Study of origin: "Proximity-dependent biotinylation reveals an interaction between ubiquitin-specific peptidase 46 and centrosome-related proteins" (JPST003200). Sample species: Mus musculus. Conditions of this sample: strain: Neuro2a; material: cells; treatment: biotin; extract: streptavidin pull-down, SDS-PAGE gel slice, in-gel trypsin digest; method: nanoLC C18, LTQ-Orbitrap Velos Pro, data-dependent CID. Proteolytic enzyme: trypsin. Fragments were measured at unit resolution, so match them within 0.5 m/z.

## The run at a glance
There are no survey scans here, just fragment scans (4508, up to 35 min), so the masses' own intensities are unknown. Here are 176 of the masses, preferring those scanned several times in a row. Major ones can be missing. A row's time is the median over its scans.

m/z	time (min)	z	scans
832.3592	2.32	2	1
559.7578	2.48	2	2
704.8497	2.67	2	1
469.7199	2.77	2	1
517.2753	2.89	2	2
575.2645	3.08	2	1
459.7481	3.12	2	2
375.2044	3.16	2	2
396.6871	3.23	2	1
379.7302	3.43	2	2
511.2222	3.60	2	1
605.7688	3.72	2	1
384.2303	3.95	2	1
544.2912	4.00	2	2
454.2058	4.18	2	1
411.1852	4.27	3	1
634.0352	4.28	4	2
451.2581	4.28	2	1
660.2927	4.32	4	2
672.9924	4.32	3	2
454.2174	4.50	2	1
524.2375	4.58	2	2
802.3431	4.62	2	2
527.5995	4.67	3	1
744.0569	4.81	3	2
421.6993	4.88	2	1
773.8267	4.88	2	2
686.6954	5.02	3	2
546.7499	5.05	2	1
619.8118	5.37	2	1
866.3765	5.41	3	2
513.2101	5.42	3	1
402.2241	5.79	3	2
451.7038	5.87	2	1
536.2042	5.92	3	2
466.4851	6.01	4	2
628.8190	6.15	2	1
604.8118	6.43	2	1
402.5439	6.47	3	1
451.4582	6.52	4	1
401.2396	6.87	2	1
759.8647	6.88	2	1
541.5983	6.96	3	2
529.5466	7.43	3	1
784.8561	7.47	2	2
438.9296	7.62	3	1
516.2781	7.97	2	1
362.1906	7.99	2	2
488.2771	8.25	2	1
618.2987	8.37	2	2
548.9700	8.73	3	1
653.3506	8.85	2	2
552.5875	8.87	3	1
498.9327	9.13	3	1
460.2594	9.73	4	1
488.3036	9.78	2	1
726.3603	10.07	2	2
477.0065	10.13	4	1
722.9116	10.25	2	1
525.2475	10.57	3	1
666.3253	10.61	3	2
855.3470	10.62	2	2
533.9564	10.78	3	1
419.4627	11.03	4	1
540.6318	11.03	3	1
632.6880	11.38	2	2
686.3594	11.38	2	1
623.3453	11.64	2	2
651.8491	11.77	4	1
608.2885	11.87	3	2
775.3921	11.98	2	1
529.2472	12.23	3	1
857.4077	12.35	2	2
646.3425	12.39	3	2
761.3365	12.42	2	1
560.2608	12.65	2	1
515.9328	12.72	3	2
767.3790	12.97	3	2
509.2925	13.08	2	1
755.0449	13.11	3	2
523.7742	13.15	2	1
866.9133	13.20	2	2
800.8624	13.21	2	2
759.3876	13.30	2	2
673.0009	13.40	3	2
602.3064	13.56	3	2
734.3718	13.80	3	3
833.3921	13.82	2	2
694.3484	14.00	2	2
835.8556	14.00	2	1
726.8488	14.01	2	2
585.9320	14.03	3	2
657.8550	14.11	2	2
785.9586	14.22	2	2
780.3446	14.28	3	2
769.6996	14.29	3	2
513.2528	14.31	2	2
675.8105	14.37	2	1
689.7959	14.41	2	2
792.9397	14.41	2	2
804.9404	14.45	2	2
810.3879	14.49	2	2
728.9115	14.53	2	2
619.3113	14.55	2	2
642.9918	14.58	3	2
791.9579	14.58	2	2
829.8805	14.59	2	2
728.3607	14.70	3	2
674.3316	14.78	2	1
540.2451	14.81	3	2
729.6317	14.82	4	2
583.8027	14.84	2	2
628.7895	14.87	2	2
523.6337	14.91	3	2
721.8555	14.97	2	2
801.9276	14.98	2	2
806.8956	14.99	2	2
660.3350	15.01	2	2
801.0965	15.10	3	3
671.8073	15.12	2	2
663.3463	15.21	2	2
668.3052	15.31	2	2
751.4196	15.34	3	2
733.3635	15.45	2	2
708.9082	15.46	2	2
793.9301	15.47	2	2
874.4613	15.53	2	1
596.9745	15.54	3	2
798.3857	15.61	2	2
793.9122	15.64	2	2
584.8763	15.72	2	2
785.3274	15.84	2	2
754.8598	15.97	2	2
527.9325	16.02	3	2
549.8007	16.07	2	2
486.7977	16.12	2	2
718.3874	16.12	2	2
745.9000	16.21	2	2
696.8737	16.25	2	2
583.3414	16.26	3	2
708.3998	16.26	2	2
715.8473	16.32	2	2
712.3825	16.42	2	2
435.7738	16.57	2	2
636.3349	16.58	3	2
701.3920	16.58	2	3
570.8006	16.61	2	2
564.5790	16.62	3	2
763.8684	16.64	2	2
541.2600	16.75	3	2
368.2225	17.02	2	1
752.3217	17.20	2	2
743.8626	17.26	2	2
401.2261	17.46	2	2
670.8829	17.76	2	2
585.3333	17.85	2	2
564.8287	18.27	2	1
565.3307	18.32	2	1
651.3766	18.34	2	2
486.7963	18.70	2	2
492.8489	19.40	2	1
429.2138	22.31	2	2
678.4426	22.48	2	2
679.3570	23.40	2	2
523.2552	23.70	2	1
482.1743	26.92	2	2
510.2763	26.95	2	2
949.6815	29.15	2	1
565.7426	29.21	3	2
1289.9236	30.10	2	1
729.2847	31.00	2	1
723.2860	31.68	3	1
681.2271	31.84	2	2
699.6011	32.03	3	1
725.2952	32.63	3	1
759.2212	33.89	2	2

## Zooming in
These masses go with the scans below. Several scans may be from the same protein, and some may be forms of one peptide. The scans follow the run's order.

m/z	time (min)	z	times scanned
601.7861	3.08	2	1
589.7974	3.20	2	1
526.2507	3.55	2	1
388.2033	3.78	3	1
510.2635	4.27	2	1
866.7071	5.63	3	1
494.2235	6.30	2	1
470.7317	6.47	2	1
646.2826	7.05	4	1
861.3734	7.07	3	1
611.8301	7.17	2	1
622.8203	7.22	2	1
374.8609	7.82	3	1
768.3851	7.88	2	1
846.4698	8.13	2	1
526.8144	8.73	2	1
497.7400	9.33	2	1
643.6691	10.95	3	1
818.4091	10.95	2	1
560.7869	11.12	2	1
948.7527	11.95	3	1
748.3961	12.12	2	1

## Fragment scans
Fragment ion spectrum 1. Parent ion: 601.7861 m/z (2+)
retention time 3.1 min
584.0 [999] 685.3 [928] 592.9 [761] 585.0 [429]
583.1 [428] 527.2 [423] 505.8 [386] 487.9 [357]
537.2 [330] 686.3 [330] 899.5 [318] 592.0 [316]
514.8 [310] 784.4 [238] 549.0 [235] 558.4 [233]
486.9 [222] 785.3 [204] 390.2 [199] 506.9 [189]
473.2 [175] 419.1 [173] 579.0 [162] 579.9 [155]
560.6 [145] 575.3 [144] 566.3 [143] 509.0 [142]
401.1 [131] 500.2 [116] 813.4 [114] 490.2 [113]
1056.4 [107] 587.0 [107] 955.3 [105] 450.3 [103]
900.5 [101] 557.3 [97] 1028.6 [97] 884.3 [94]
Fragment matches: 390.2 (y4), 401.1 (b4-H2O), 419.1 (b4), 450.3 (y9 2+), 490.2 (a5), 500.2 (b5-H2O), 514.8 (y10 2+), 527.2 (y5), 558.4 (y11 2+), 592.9 (precursor-H2O 2+), 685.3 (y7), 686.3 (y7 isotope), 784.4 (y8), 813.4 (b8), 884.3 (b9), 899.5 (y9), 900.5 (y9 isotope), 955.3 (b10), 1028.6 (y10), 1056.4 (b11)
ID: SSEDVSAHAATK
Probability: 99%

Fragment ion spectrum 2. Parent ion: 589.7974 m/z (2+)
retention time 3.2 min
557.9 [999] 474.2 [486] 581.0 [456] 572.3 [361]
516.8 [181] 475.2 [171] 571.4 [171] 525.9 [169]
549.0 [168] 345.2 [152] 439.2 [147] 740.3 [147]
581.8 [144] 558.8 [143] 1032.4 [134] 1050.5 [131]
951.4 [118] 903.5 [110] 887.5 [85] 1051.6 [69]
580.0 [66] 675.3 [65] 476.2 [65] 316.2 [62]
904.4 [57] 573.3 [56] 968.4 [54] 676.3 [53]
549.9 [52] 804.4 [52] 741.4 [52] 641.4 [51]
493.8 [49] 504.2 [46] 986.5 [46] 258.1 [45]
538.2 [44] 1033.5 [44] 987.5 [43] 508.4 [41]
Fragment matches: 258.1 (y2-H2O), 439.2 (y3), 504.2 (b4), 516.8 (b8 2+ or y8-H2O 2+), 525.9 (y8 2+), 538.2 (y4), 581.0 (precursor-H2O 2+), 641.4 (b5), 675.3 (y5), 740.3 (b6), 741.4 (b6 isotope), 804.4 (y6), 903.5 (b7), 904.4 (b7 isotope), 951.4 (y7), 1032.4 (b8), 1050.5 (y8), 1051.6 (y8 isotope)
ID: KVM(+15.99)EHVYEK
Probability: 99%

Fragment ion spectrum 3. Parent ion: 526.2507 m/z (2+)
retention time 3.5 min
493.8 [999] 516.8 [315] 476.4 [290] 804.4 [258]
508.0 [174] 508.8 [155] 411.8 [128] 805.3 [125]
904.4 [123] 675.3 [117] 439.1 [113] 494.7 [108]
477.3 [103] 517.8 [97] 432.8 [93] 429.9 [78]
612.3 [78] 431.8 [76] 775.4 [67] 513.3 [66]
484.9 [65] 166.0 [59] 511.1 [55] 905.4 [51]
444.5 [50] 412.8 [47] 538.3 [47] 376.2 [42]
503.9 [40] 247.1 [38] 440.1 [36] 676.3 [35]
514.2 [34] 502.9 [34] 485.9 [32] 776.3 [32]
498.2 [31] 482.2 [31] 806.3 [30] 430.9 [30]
Fragment matches: 247.1 (b2), 376.2 (b3), 439.1 (y3), 440.1 (y3 isotope), 476.4 (y7 2+), 513.3 (b4), 516.8 (precursor-H2O 2+), 538.3 (y4), 612.3 (b5), 675.3 (y5), 676.3 (y5 isotope), 775.4 (b6), 776.3 (b6 isotope), 804.4 (y6), 805.3 (y6 isotope), 904.4 (b7), 905.4 (b7 isotope)
ID: VM(+15.99)EHVYEK via the M+1 peak
Probability: 99%

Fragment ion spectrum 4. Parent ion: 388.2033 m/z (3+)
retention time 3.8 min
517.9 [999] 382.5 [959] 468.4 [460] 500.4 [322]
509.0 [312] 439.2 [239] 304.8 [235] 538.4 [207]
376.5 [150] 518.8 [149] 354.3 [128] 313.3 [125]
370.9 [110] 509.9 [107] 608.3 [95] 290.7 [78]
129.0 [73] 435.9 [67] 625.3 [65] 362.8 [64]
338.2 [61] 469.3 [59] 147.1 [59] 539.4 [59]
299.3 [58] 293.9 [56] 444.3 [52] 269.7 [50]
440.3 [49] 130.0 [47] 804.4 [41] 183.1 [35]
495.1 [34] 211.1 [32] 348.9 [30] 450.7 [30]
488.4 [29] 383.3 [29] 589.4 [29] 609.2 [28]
Against scan 2, this peptide measures about 15.99 Da lighter. Shared peaks include scan 2's y3, y4 and y6. Shifted by that mass, divided by the ion's charge: that scan's b4 to 488.4, b5 to 625.3, y8 2+ to 517.9.
Fragment matches: 147.1 (y1), 269.7 (y4 2+), 313.3 (b5 2+), 338.2 (y5 2+), 362.8 (b6 2+), 382.5 (precursor-H2O 3+), 439.2 (y3), 440.3 (y3 isotope), 444.3 (b7 2+), 468.4 (y7 2+), 488.4 (b4), 509.0 (b8 2+), 517.9 (y8 2+), 538.4 (y4), 539.4 (y4 isotope), 608.3 (b5-NH3), 609.2 (b5-NH3 isotope), 625.3 (b5), 804.4 (y6)
ID: KVMEHVYEK
Probability: 99%

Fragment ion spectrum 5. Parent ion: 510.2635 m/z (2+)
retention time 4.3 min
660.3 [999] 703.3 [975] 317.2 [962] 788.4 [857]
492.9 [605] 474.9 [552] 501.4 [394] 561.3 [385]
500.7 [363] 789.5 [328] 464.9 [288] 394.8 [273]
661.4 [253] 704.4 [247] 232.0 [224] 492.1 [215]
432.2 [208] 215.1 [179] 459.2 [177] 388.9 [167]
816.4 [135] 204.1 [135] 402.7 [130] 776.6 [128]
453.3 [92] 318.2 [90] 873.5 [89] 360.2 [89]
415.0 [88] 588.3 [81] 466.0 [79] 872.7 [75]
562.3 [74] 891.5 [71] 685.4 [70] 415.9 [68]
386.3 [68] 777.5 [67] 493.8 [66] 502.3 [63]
Fragment matches: 204.1 (y2 or a2), 215.1 (b2-NH3), 232.0 (b2), 317.2 (y3), 360.2 (b3), 394.8 (y7 2+), 432.2 (y4), 459.2 (b4), 474.9 (y8 2+), 501.4 (precursor-H2O 2+), 561.3 (y5), 562.3 (y5 isotope), 588.3 (b5), 660.3 (y6), 661.4 (y6 isotope), 685.4 (b6-H2O), 703.3 (b6), 704.4 (b6 isotope), 788.4 (y7), 789.5 (y7 isotope), 816.4 (b7), 873.5 (b8)
ID: AC(+57.02)KVEDLGK
Probability: 99%

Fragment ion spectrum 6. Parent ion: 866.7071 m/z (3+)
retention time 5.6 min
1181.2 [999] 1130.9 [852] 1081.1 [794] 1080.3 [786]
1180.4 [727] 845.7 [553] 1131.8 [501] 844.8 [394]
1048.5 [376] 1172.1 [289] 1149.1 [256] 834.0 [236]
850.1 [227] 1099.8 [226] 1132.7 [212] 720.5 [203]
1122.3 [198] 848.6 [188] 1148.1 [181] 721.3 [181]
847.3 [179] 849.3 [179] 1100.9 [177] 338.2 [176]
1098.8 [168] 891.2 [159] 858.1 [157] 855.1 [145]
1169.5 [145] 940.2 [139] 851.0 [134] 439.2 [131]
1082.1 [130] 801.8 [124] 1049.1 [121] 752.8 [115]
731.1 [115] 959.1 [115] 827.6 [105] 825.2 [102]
Fragment matches: 338.2 (b3), 439.2 (b4), 720.5 (y7), 940.2 (b16 2+), 1080.3 (y19 2+), 1130.9 (y20 2+), 1169.5 (y11), 1180.4 (y21 2+)
ID: THVTPM(+15.99)DEEEN(+0.98)EVNHVSGGQESR
Probability: 35%
Runners-up: THVTPM(+15.99)DEEENEVNHVSGGQ(+0.98)ESR [10%]; THVTPM(+15.99)DEEENEVN(+0.98)HVSGGQESR [10%]
The site of the modification is ambiguous.

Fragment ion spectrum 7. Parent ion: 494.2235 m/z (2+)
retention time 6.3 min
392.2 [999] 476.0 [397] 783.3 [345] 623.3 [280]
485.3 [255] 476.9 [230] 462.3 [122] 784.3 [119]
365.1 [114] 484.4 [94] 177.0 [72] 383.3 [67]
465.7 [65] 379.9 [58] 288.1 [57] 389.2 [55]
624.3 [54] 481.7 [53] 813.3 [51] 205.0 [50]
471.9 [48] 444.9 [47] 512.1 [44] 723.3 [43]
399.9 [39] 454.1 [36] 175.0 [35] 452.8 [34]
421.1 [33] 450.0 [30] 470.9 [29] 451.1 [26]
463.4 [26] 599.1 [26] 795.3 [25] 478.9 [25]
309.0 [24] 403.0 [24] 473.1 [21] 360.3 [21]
Fragment matches: 175.0 (y1), 177.0 (a2), 205.0 (b2), 288.1 (y2), 365.1 (b3), 389.2 (y3), 392.2 (y6 2+), 465.7 (y7 2+), 476.0 (y4), 485.3 (precursor-H2O 2+), 512.1 (b4), 599.1 (b5), 623.3 (y5), 624.3 (y5 isotope), 783.3 (y6), 784.3 (y6 isotope), 795.3 (b7-H2O), 813.3 (b7)
ID: GFC(+57.02)M(+15.99)STLR
Probability: 99%

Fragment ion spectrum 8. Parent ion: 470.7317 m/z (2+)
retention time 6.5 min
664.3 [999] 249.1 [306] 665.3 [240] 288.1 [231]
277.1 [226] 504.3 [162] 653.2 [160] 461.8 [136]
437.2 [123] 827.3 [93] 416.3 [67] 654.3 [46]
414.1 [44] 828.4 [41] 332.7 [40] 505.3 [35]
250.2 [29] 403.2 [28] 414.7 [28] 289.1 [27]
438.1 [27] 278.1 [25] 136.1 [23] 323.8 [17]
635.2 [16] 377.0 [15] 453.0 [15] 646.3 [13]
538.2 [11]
Fragment matches: 136.1 (imm. Y), 249.1 (a2), 277.1 (b2), 288.1 (y2), 332.7 (y5 2+), 403.2 (y3), 414.1 (y6 2+), 437.2 (b3), 438.1 (b3 isotope), 461.8 (precursor-H2O 2+), 504.3 (y4), 505.3 (y4 isotope), 538.2 (b4), 635.2 (b5-H2O), 646.3 (y5-H2O), 653.2 (b5), 654.3 (b5 isotope), 664.3 (y5), 665.3 (y5 isotope), 827.3 (y6), 828.4 (y6 isotope)
ID: IYC(+57.02)TDLR
Probability: 99%

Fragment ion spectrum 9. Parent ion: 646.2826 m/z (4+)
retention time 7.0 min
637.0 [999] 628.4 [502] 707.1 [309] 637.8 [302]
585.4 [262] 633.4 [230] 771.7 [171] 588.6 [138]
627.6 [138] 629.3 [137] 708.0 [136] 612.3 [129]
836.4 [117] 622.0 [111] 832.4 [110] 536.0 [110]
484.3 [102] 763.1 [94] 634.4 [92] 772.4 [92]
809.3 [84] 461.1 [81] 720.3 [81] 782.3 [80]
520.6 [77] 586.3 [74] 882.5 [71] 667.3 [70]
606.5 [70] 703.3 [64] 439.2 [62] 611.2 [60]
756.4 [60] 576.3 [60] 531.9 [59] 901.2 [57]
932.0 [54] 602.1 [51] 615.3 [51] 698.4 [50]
Fragment matches: 439.2 (b4), 536.0 (y10 2+ or b5), 585.4 (y11 2+ or b10 2+), 615.3 (y6-H2O), 633.4 (y6), 634.4 (y6 isotope), 667.3 (b6), 703.3 (y7-NH3), 707.1 (b12 2+ or y13 2+), 720.3 (y7), 771.7 (y14 2+), 782.3 (b7), 836.4 (y15 2+), 882.5 (b15 2+), 901.2 (y16 2+), 932.0 (b16 2+)
ID: THVTPMDEEEN(+0.98)EVNHVSGGQESR
Probability: 55%
Runners-up: THVTPMDEEENEVN(+0.98)HVSGGQESR [35%]
The site of the modification is ambiguous.

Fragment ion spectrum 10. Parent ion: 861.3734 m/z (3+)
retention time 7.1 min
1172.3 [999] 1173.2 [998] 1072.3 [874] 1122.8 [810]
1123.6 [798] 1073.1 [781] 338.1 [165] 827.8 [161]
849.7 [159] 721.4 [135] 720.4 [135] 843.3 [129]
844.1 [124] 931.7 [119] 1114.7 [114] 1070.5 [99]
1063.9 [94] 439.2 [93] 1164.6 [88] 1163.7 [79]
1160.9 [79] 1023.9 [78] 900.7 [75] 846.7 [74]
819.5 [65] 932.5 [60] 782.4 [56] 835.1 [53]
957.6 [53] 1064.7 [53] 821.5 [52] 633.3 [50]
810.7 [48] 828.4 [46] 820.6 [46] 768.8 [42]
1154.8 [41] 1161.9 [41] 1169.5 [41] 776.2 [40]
Fragment matches: 338.1 (b3), 439.2 (b4), 633.3 (y6), 720.4 (y7), 782.4 (b7), 819.5 (y8), 1063.9 (y19-NH3 2+ or y19-H2O 2+), 1070.5 (y10), 1072.3 (y19 2+), 1122.8 (y20 2+), 1160.9 (b21 2+), 1172.3 (y21 2+)
ID: THVTPMDEEEN(+0.98)EVNHVSGGQESR
Probability: 65%
Runners-up: THVTPMDEEENEVN(+0.98)HVSGGQESR [15%]
The site of the modification is ambiguous.

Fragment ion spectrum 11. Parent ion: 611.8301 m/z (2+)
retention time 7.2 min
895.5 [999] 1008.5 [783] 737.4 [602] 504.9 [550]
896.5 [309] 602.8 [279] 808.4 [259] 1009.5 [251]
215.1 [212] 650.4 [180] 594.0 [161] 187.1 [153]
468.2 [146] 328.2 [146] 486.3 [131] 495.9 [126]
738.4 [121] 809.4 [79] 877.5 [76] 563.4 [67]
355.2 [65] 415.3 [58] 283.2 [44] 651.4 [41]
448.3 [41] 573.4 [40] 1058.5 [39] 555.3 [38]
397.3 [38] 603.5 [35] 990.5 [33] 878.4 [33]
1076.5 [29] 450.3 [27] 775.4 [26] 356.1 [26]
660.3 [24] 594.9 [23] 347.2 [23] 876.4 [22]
Fragment matches: 187.1 (a2), 215.1 (b2), 328.2 (b3), 347.2 (y3), 397.3 (b4-H2O), 415.3 (b4), 448.3 (y4), 468.2 (b5-H2O), 486.3 (b5), 495.9 (y10-H2O 2+), 504.9 (y10 2+), 555.3 (b6-H2O), 563.4 (y5), 573.4 (b6), 602.8 (precursor-H2O 2+), 650.4 (y6), 651.4 (y6 isotope), 660.3 (b7), 737.4 (y7), 738.4 (y7 isotope), 775.4 (b8), 808.4 (y8), 809.4 (y8 isotope), 876.4 (b9), 877.5 (y9-H2O), 895.5 (y9), 896.5 (y9 isotope), 990.5 (y10-H2O), 1008.5 (y10), 1009.5 (y10 isotope), 1058.5 (b11-H2O), 1076.5 (b11)
ID: TLISASSDTTVK
Probability: 99%

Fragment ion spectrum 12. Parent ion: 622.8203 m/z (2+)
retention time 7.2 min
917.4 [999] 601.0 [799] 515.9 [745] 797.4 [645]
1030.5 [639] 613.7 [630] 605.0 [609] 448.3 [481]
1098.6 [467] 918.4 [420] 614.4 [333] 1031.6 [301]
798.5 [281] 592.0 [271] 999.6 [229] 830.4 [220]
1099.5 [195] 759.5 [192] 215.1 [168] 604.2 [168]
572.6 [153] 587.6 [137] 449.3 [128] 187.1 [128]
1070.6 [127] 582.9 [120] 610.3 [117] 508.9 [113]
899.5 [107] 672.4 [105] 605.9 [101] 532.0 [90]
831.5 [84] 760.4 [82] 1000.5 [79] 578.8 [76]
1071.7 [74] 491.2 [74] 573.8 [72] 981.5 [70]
Compared with scan 11, the neutral mass is about 21.98 Da heavier. Recurring here: scan 11's b2 and y4. Shifted by that mass: scan 11's b8 to 797.4, b11 to 1098.6, y6 to 672.4, y7 to 759.5, y8 to 830.4.
Fragment matches: 187.1 (a2), 215.1 (b2), 448.3 (y4), 449.3 (y4 isotope), 515.9 (y10 2+), 572.6 (y11 2+), 613.7 (precursor-H2O 2+), 672.4 (y6), 759.5 (y7), 760.4 (y7 isotope), 797.4 (b8), 798.5 (b8 isotope), 830.4 (y8), 831.5 (y8 isotope), 917.4 (y9), 918.4 (y9 isotope), 981.5 (b10-H2O), 999.6 (b10), 1000.5 (b10 isotope), 1030.5 (y10), 1031.6 (y10 isotope), 1070.6 (a11), 1098.6 (b11), 1099.5 (b11 isotope)
ID: TLISASSDTTVK, carrying a sodium ion in place of a proton (+21.982 Da) at an undetermined site
Probability: 90%

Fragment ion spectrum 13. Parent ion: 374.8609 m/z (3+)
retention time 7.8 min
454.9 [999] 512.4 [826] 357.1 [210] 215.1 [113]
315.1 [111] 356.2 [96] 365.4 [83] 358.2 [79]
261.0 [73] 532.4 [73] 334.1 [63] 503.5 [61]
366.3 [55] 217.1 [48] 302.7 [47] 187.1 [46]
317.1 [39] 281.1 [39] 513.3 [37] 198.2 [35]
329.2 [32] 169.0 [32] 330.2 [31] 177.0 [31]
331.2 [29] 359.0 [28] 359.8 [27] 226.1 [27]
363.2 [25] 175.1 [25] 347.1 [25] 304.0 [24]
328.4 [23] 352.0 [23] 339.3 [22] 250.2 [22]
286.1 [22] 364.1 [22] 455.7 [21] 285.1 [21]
Fragment matches: 215.1 (b2), 454.9 (y7 2+), 512.4 (y8 2+)
ID: VDFEDEIKK
Probability: 70%

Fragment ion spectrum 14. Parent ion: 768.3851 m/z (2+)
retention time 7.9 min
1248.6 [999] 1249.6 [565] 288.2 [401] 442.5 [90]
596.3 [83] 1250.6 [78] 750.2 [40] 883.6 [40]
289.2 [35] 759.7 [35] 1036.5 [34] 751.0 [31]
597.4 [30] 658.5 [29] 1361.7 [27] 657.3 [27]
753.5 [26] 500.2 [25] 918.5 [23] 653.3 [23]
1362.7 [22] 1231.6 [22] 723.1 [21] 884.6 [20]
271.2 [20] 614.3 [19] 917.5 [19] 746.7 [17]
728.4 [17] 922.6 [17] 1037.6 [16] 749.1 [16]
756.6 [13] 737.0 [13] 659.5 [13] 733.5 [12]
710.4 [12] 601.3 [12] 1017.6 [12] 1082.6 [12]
Fragment matches: 271.2 (y2-NH3), 288.2 (y2), 442.5 (y7 2+), 500.2 (y4), 596.3 (y5-H2O), 653.3 (b5), 753.5 (y6-NH3), 759.7 (precursor-H2O 2+), 883.6 (y7), 884.6 (y7 isotope), 922.6 (b7), 1036.5 (b8), 1037.6 (b8 isotope), 1231.6 (b10-NH3), 1248.6 (b10), 1249.6 (b10 isotope), 1361.7 (b11), 1362.7 (b11 isotope)
ID: IYC(+57.02)TDLRNPDIR
Probability: 90%

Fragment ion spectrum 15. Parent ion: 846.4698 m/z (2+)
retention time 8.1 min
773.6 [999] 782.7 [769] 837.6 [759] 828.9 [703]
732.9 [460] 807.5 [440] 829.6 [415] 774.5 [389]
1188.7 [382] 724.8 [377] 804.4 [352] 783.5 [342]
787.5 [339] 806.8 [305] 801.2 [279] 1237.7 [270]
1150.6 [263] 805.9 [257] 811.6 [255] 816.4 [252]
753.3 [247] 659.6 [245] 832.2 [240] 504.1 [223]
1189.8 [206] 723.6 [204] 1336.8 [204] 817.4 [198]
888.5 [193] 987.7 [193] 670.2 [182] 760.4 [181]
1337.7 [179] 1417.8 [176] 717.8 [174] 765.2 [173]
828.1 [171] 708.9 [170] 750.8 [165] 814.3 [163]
Fragment matches: 504.1 (y4), 659.6 (b11 2+), 708.9 (b12 2+), 732.9 (y12 2+), 773.6 (b13 2+ or y13-H2O 2+), 782.7 (y13 2+), 804.4 (b7), 837.6 (precursor-H2O 2+), 888.5 (y7), 987.7 (y8), 1150.6 (y9), 1188.7 (b10), 1189.8 (b10 isotope), 1237.7 (y10), 1336.8 (y11), 1337.7 (y11 isotope)
ID: KVQVSYVIRDEVEK
Probability: 99%

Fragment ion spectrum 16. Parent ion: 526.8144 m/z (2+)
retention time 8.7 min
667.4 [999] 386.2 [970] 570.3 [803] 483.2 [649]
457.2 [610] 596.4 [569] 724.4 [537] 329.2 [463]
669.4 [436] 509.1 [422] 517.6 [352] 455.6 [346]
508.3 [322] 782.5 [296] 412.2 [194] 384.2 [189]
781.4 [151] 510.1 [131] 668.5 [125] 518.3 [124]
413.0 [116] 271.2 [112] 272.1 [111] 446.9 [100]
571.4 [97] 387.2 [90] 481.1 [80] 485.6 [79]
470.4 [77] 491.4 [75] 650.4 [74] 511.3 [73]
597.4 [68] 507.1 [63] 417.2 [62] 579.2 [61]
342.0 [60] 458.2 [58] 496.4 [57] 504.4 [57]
Fragment matches: 271.2 (b3), 272.1 (y2), 329.2 (y3), 384.2 (b4), 386.2 (y4), 387.2 (y4 isotope), 457.2 (y5), 458.2 (y5 isotope), 483.2 (b5), 491.4 (y10 2+), 517.6 (precursor-H2O 2+), 570.3 (y6), 571.4 (y6 isotope), 596.4 (b6), 597.4 (b6 isotope), 650.4 (b7-NH3), 667.4 (b7), 668.5 (b7 isotope), 669.4 (y7), 724.4 (b8), 781.4 (b9), 782.5 (y8)
ID: AAQLVLAGGPR
Probability: 99%

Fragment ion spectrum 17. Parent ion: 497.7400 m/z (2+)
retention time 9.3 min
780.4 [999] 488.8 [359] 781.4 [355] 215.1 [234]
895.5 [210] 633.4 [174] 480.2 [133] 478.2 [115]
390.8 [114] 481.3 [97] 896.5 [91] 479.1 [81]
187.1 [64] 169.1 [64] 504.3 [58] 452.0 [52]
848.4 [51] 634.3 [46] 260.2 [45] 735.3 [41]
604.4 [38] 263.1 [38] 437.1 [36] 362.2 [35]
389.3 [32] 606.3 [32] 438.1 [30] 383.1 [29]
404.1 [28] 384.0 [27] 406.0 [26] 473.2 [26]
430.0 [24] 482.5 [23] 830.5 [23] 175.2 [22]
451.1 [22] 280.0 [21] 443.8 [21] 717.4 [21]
Fragment matches: 187.1 (a2), 215.1 (b2), 260.2 (y2), 362.2 (b3), 389.3 (y3), 390.8 (y6 2+), 473.2 (b4-H2O), 488.8 (precursor-H2O 2+), 504.3 (y4), 606.3 (b5), 633.4 (y5), 634.3 (y5 isotope), 717.4 (b6-H2O), 735.3 (b6), 780.4 (y6), 781.4 (y6 isotope), 830.5 (b7-H2O), 848.4 (b7), 895.5 (y7), 896.5 (y7 isotope)
ID: VDFEDEIK
Probability: 99%

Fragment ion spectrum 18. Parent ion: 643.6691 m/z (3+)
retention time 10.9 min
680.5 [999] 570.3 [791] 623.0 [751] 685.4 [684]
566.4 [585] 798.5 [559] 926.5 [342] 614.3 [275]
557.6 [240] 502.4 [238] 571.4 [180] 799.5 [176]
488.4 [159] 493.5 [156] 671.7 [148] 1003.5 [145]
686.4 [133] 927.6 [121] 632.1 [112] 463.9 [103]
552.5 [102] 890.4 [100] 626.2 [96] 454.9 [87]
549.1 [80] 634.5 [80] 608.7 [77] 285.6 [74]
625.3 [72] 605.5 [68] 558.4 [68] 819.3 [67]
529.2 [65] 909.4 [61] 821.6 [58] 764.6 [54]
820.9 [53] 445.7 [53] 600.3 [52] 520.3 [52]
Fragment matches: 285.6 (y5 2+), 445.7 (b8 2+), 454.9 (y8-H2O 2+), 463.9 (y8 2+), 502.4 (b9 2+), 520.3 (y9 2+), 549.1 (b4), 566.4 (b10 2+), 570.3 (y5), 571.4 (y5 isotope), 614.3 (b11-NH3 2+ or b11-H2O 2+), 623.0 (b11 2+), 680.5 (b12 2+), 685.4 (y6), 686.4 (y6 isotope), 764.6 (b14 2+), 798.5 (y7), 799.5 (y7 isotope), 819.3 (b7), 820.9 (b15 2+), 890.4 (b8), 909.4 (y8-NH3), 926.5 (y8), 927.6 (y8 isotope), 1003.5 (b9)
ID: YNRN(+0.98)GVNALQLDPALNR
Probability: 70%
Runners-up: YNRNGVN(+0.98)ALQLDPALNR [15%]; YN(+0.98)RNGVNALQLDPALNR [10%]
The site of the modification is ambiguous.

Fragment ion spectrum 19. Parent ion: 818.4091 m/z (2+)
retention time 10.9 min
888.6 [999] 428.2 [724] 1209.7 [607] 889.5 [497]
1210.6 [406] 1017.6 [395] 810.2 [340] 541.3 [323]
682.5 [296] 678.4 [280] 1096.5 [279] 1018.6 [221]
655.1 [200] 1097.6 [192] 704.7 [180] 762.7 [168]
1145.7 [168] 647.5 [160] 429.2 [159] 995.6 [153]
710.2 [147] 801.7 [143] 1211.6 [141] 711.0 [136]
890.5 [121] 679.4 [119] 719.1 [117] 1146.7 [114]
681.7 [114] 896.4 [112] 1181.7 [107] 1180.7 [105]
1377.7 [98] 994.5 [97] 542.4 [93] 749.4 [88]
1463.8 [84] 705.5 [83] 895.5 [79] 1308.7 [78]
Fragment matches: 704.7 (y12 2+), 895.5 (y7), 994.5 (y8)
ID: VEDLGKVDFEDEIK
Probability: 40%

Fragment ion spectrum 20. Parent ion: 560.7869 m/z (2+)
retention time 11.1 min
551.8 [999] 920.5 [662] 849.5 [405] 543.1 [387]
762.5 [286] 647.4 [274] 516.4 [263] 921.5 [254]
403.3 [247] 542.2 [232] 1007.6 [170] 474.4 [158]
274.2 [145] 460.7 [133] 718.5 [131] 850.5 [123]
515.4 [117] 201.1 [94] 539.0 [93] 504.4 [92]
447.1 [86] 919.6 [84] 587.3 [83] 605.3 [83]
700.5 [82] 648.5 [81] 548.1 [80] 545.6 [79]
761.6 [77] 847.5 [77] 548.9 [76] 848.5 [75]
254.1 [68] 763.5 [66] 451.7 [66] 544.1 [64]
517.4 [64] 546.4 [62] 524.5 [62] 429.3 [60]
Fragment matches: 201.1 (b2), 254.1 (b3-H2O), 274.2 (y2), 403.3 (y3), 474.4 (b5), 504.4 (y9 2+), 516.4 (y4), 517.4 (y4 isotope), 551.8 (precursor-H2O 2+), 587.3 (b6-H2O), 605.3 (b6), 647.4 (y5), 648.5 (y5 isotope), 700.5 (b7-H2O), 718.5 (b7), 762.5 (y6), 763.5 (y6 isotope), 847.5 (b8), 849.5 (y7), 850.5 (y7 isotope), 920.5 (y8), 921.5 (y8 isotope), 1007.6 (y9)
ID: LSASDMLQ(+0.98)VR
Probability: 99%

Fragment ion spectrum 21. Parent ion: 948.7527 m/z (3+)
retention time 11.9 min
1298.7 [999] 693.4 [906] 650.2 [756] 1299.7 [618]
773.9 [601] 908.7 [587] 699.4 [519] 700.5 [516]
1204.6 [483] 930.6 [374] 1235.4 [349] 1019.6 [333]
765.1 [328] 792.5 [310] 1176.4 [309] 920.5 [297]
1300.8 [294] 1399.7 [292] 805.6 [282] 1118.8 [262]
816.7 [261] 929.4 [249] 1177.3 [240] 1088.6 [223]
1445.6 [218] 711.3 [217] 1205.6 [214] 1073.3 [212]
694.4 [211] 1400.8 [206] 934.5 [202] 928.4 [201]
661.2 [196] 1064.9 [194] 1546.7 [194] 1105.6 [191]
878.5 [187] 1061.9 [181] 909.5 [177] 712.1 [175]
Fragment matches: 650.2 (y11 2+), 699.4 (y6), 773.9 (b14 2+), 805.6 (y14 2+), 928.4 (y8), 1061.9 (y18 2+), 1064.9 (b19-H2O 2+ or b19-NH3 2+), 1073.3 (b19 2+), 1088.6 (y9), 1118.8 (y19 2+), 1176.4 (y20 2+), 1235.4 (b11), 1298.7 (y11), 1299.7 (y11 isotope), 1399.7 (y12), 1400.8 (y12 isotope), 1445.6 (b13), 1546.7 (b14)
ID: ASGDYDNDC(+57.02)TNPITPLC(+57.02)TQPDQVIK and a sodium ion in place of a proton (+21.982 Da), position not fixed by the fragments
Probability: 40%

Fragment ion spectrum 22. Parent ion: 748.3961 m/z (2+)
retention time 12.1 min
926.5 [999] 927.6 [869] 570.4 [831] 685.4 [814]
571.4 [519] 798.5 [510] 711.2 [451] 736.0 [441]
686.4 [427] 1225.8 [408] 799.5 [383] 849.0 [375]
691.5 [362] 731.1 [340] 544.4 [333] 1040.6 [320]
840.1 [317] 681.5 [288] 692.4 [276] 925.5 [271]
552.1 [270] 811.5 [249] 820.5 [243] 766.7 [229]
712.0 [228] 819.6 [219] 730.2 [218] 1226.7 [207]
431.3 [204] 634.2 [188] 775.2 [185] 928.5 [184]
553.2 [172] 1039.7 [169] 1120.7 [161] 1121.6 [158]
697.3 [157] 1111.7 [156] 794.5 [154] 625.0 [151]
Fragment matches: 570.4 (y5), 685.4 (y6), 686.4 (y6 isotope), 691.5 (y13 2+), 794.5 (b8-NH3), 798.5 (y7), 811.5 (b8), 926.5 (b9), 927.6 (y8), 928.5 (y8 isotope), 1040.6 (y9), 1111.7 (y10), 1225.8 (y11), 1226.7 (y11 isotope)
ID: NGVNALQ(+0.98)LDPALNR
Probability: 75%
Runners-up: NGVNALQLDPALN(+0.98)R [10%]
The site of the modification is ambiguous.

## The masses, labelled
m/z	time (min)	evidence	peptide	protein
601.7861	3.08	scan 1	SSEDVSAHAATK	Sh2b2
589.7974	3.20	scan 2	KVM(+15.99)EHVYEK	Wdr48
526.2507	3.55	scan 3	VM(+15.99)EHVYEK via the M+1 peak	Wdr48
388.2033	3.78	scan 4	KVMEHVYEK	Wdr48
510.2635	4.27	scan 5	AC(+57.02)KVEDLGK	Wdr48
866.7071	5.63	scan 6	THVTPM(+15.99)DEEEN(+0.98)EVNHVSGGQESR (only a guess)	Wdr48, if the peptide is right
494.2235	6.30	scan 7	GFC(+57.02)M(+15.99)STLR	Wdr48
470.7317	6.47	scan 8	IYC(+57.02)TDLR	Wdr48
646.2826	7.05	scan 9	THVTPMDEEEN(+0.98)EVNHVSGGQESR (site uncertain)	Wdr48
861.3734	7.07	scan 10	THVTPMDEEEN(+0.98)EVNHVSGGQESR (site uncertain)	Wdr48
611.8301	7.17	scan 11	TLISASSDTTVK	Wdr48
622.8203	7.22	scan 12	TLISASSDTTVK with a sodium ion in place of a proton (+21.982 Da) (unlocalised)	Wdr48
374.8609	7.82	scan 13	VDFEDEIKK (uncertain)	Wdr48, if the peptide is right
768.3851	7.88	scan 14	IYC(+57.02)TDLRNPDIR	Wdr48
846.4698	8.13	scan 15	KVQVSYVIRDEVEK	Wdr48
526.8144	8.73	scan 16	AAQLVLAGGPR	Sh2b2
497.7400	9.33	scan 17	VDFEDEIK	Wdr48
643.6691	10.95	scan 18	YNRN(+0.98)GVNALQLDPALNR (site uncertain)	Wdr48
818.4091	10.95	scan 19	VEDLGKVDFEDEIK (only a guess)	Wdr48, if the peptide is right
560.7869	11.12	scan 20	LSASDMLQ(+0.98)VR	Wdr48
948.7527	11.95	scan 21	ASGDYDNDC(+57.02)TNPITPLC(+57.02)TQPDQVIK and a sodium ion in place of a proton (+21.982 Da), position not fixed by the fragments (only a guess)	Wdr48, if the peptide is right
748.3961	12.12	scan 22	NGVNALQ(+0.98)LDPALNR (site uncertain)	Wdr48

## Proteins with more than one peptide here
- Scans 1 and 16: 2 peptides of SH2B adapter protein 2 (Sh2b2, Q9JID9). These scans cover residues 106-117 and 419-429 of its 621 residues.
- Scans 2, 3, 4, 5, 7, 8, 9, 10, 11, 12, 14, 15, 17, 18, 20 and 22: 13 peptides of WD repeat-containing protein 48 (Wdr48, Q8BH57). These scans cover residues 14-44, 89-100, 107-114, 276-287, 392-408, 477-499 and 585-603 of its 676 residues. Scans 6, 13, 19 and 21 may belong here too.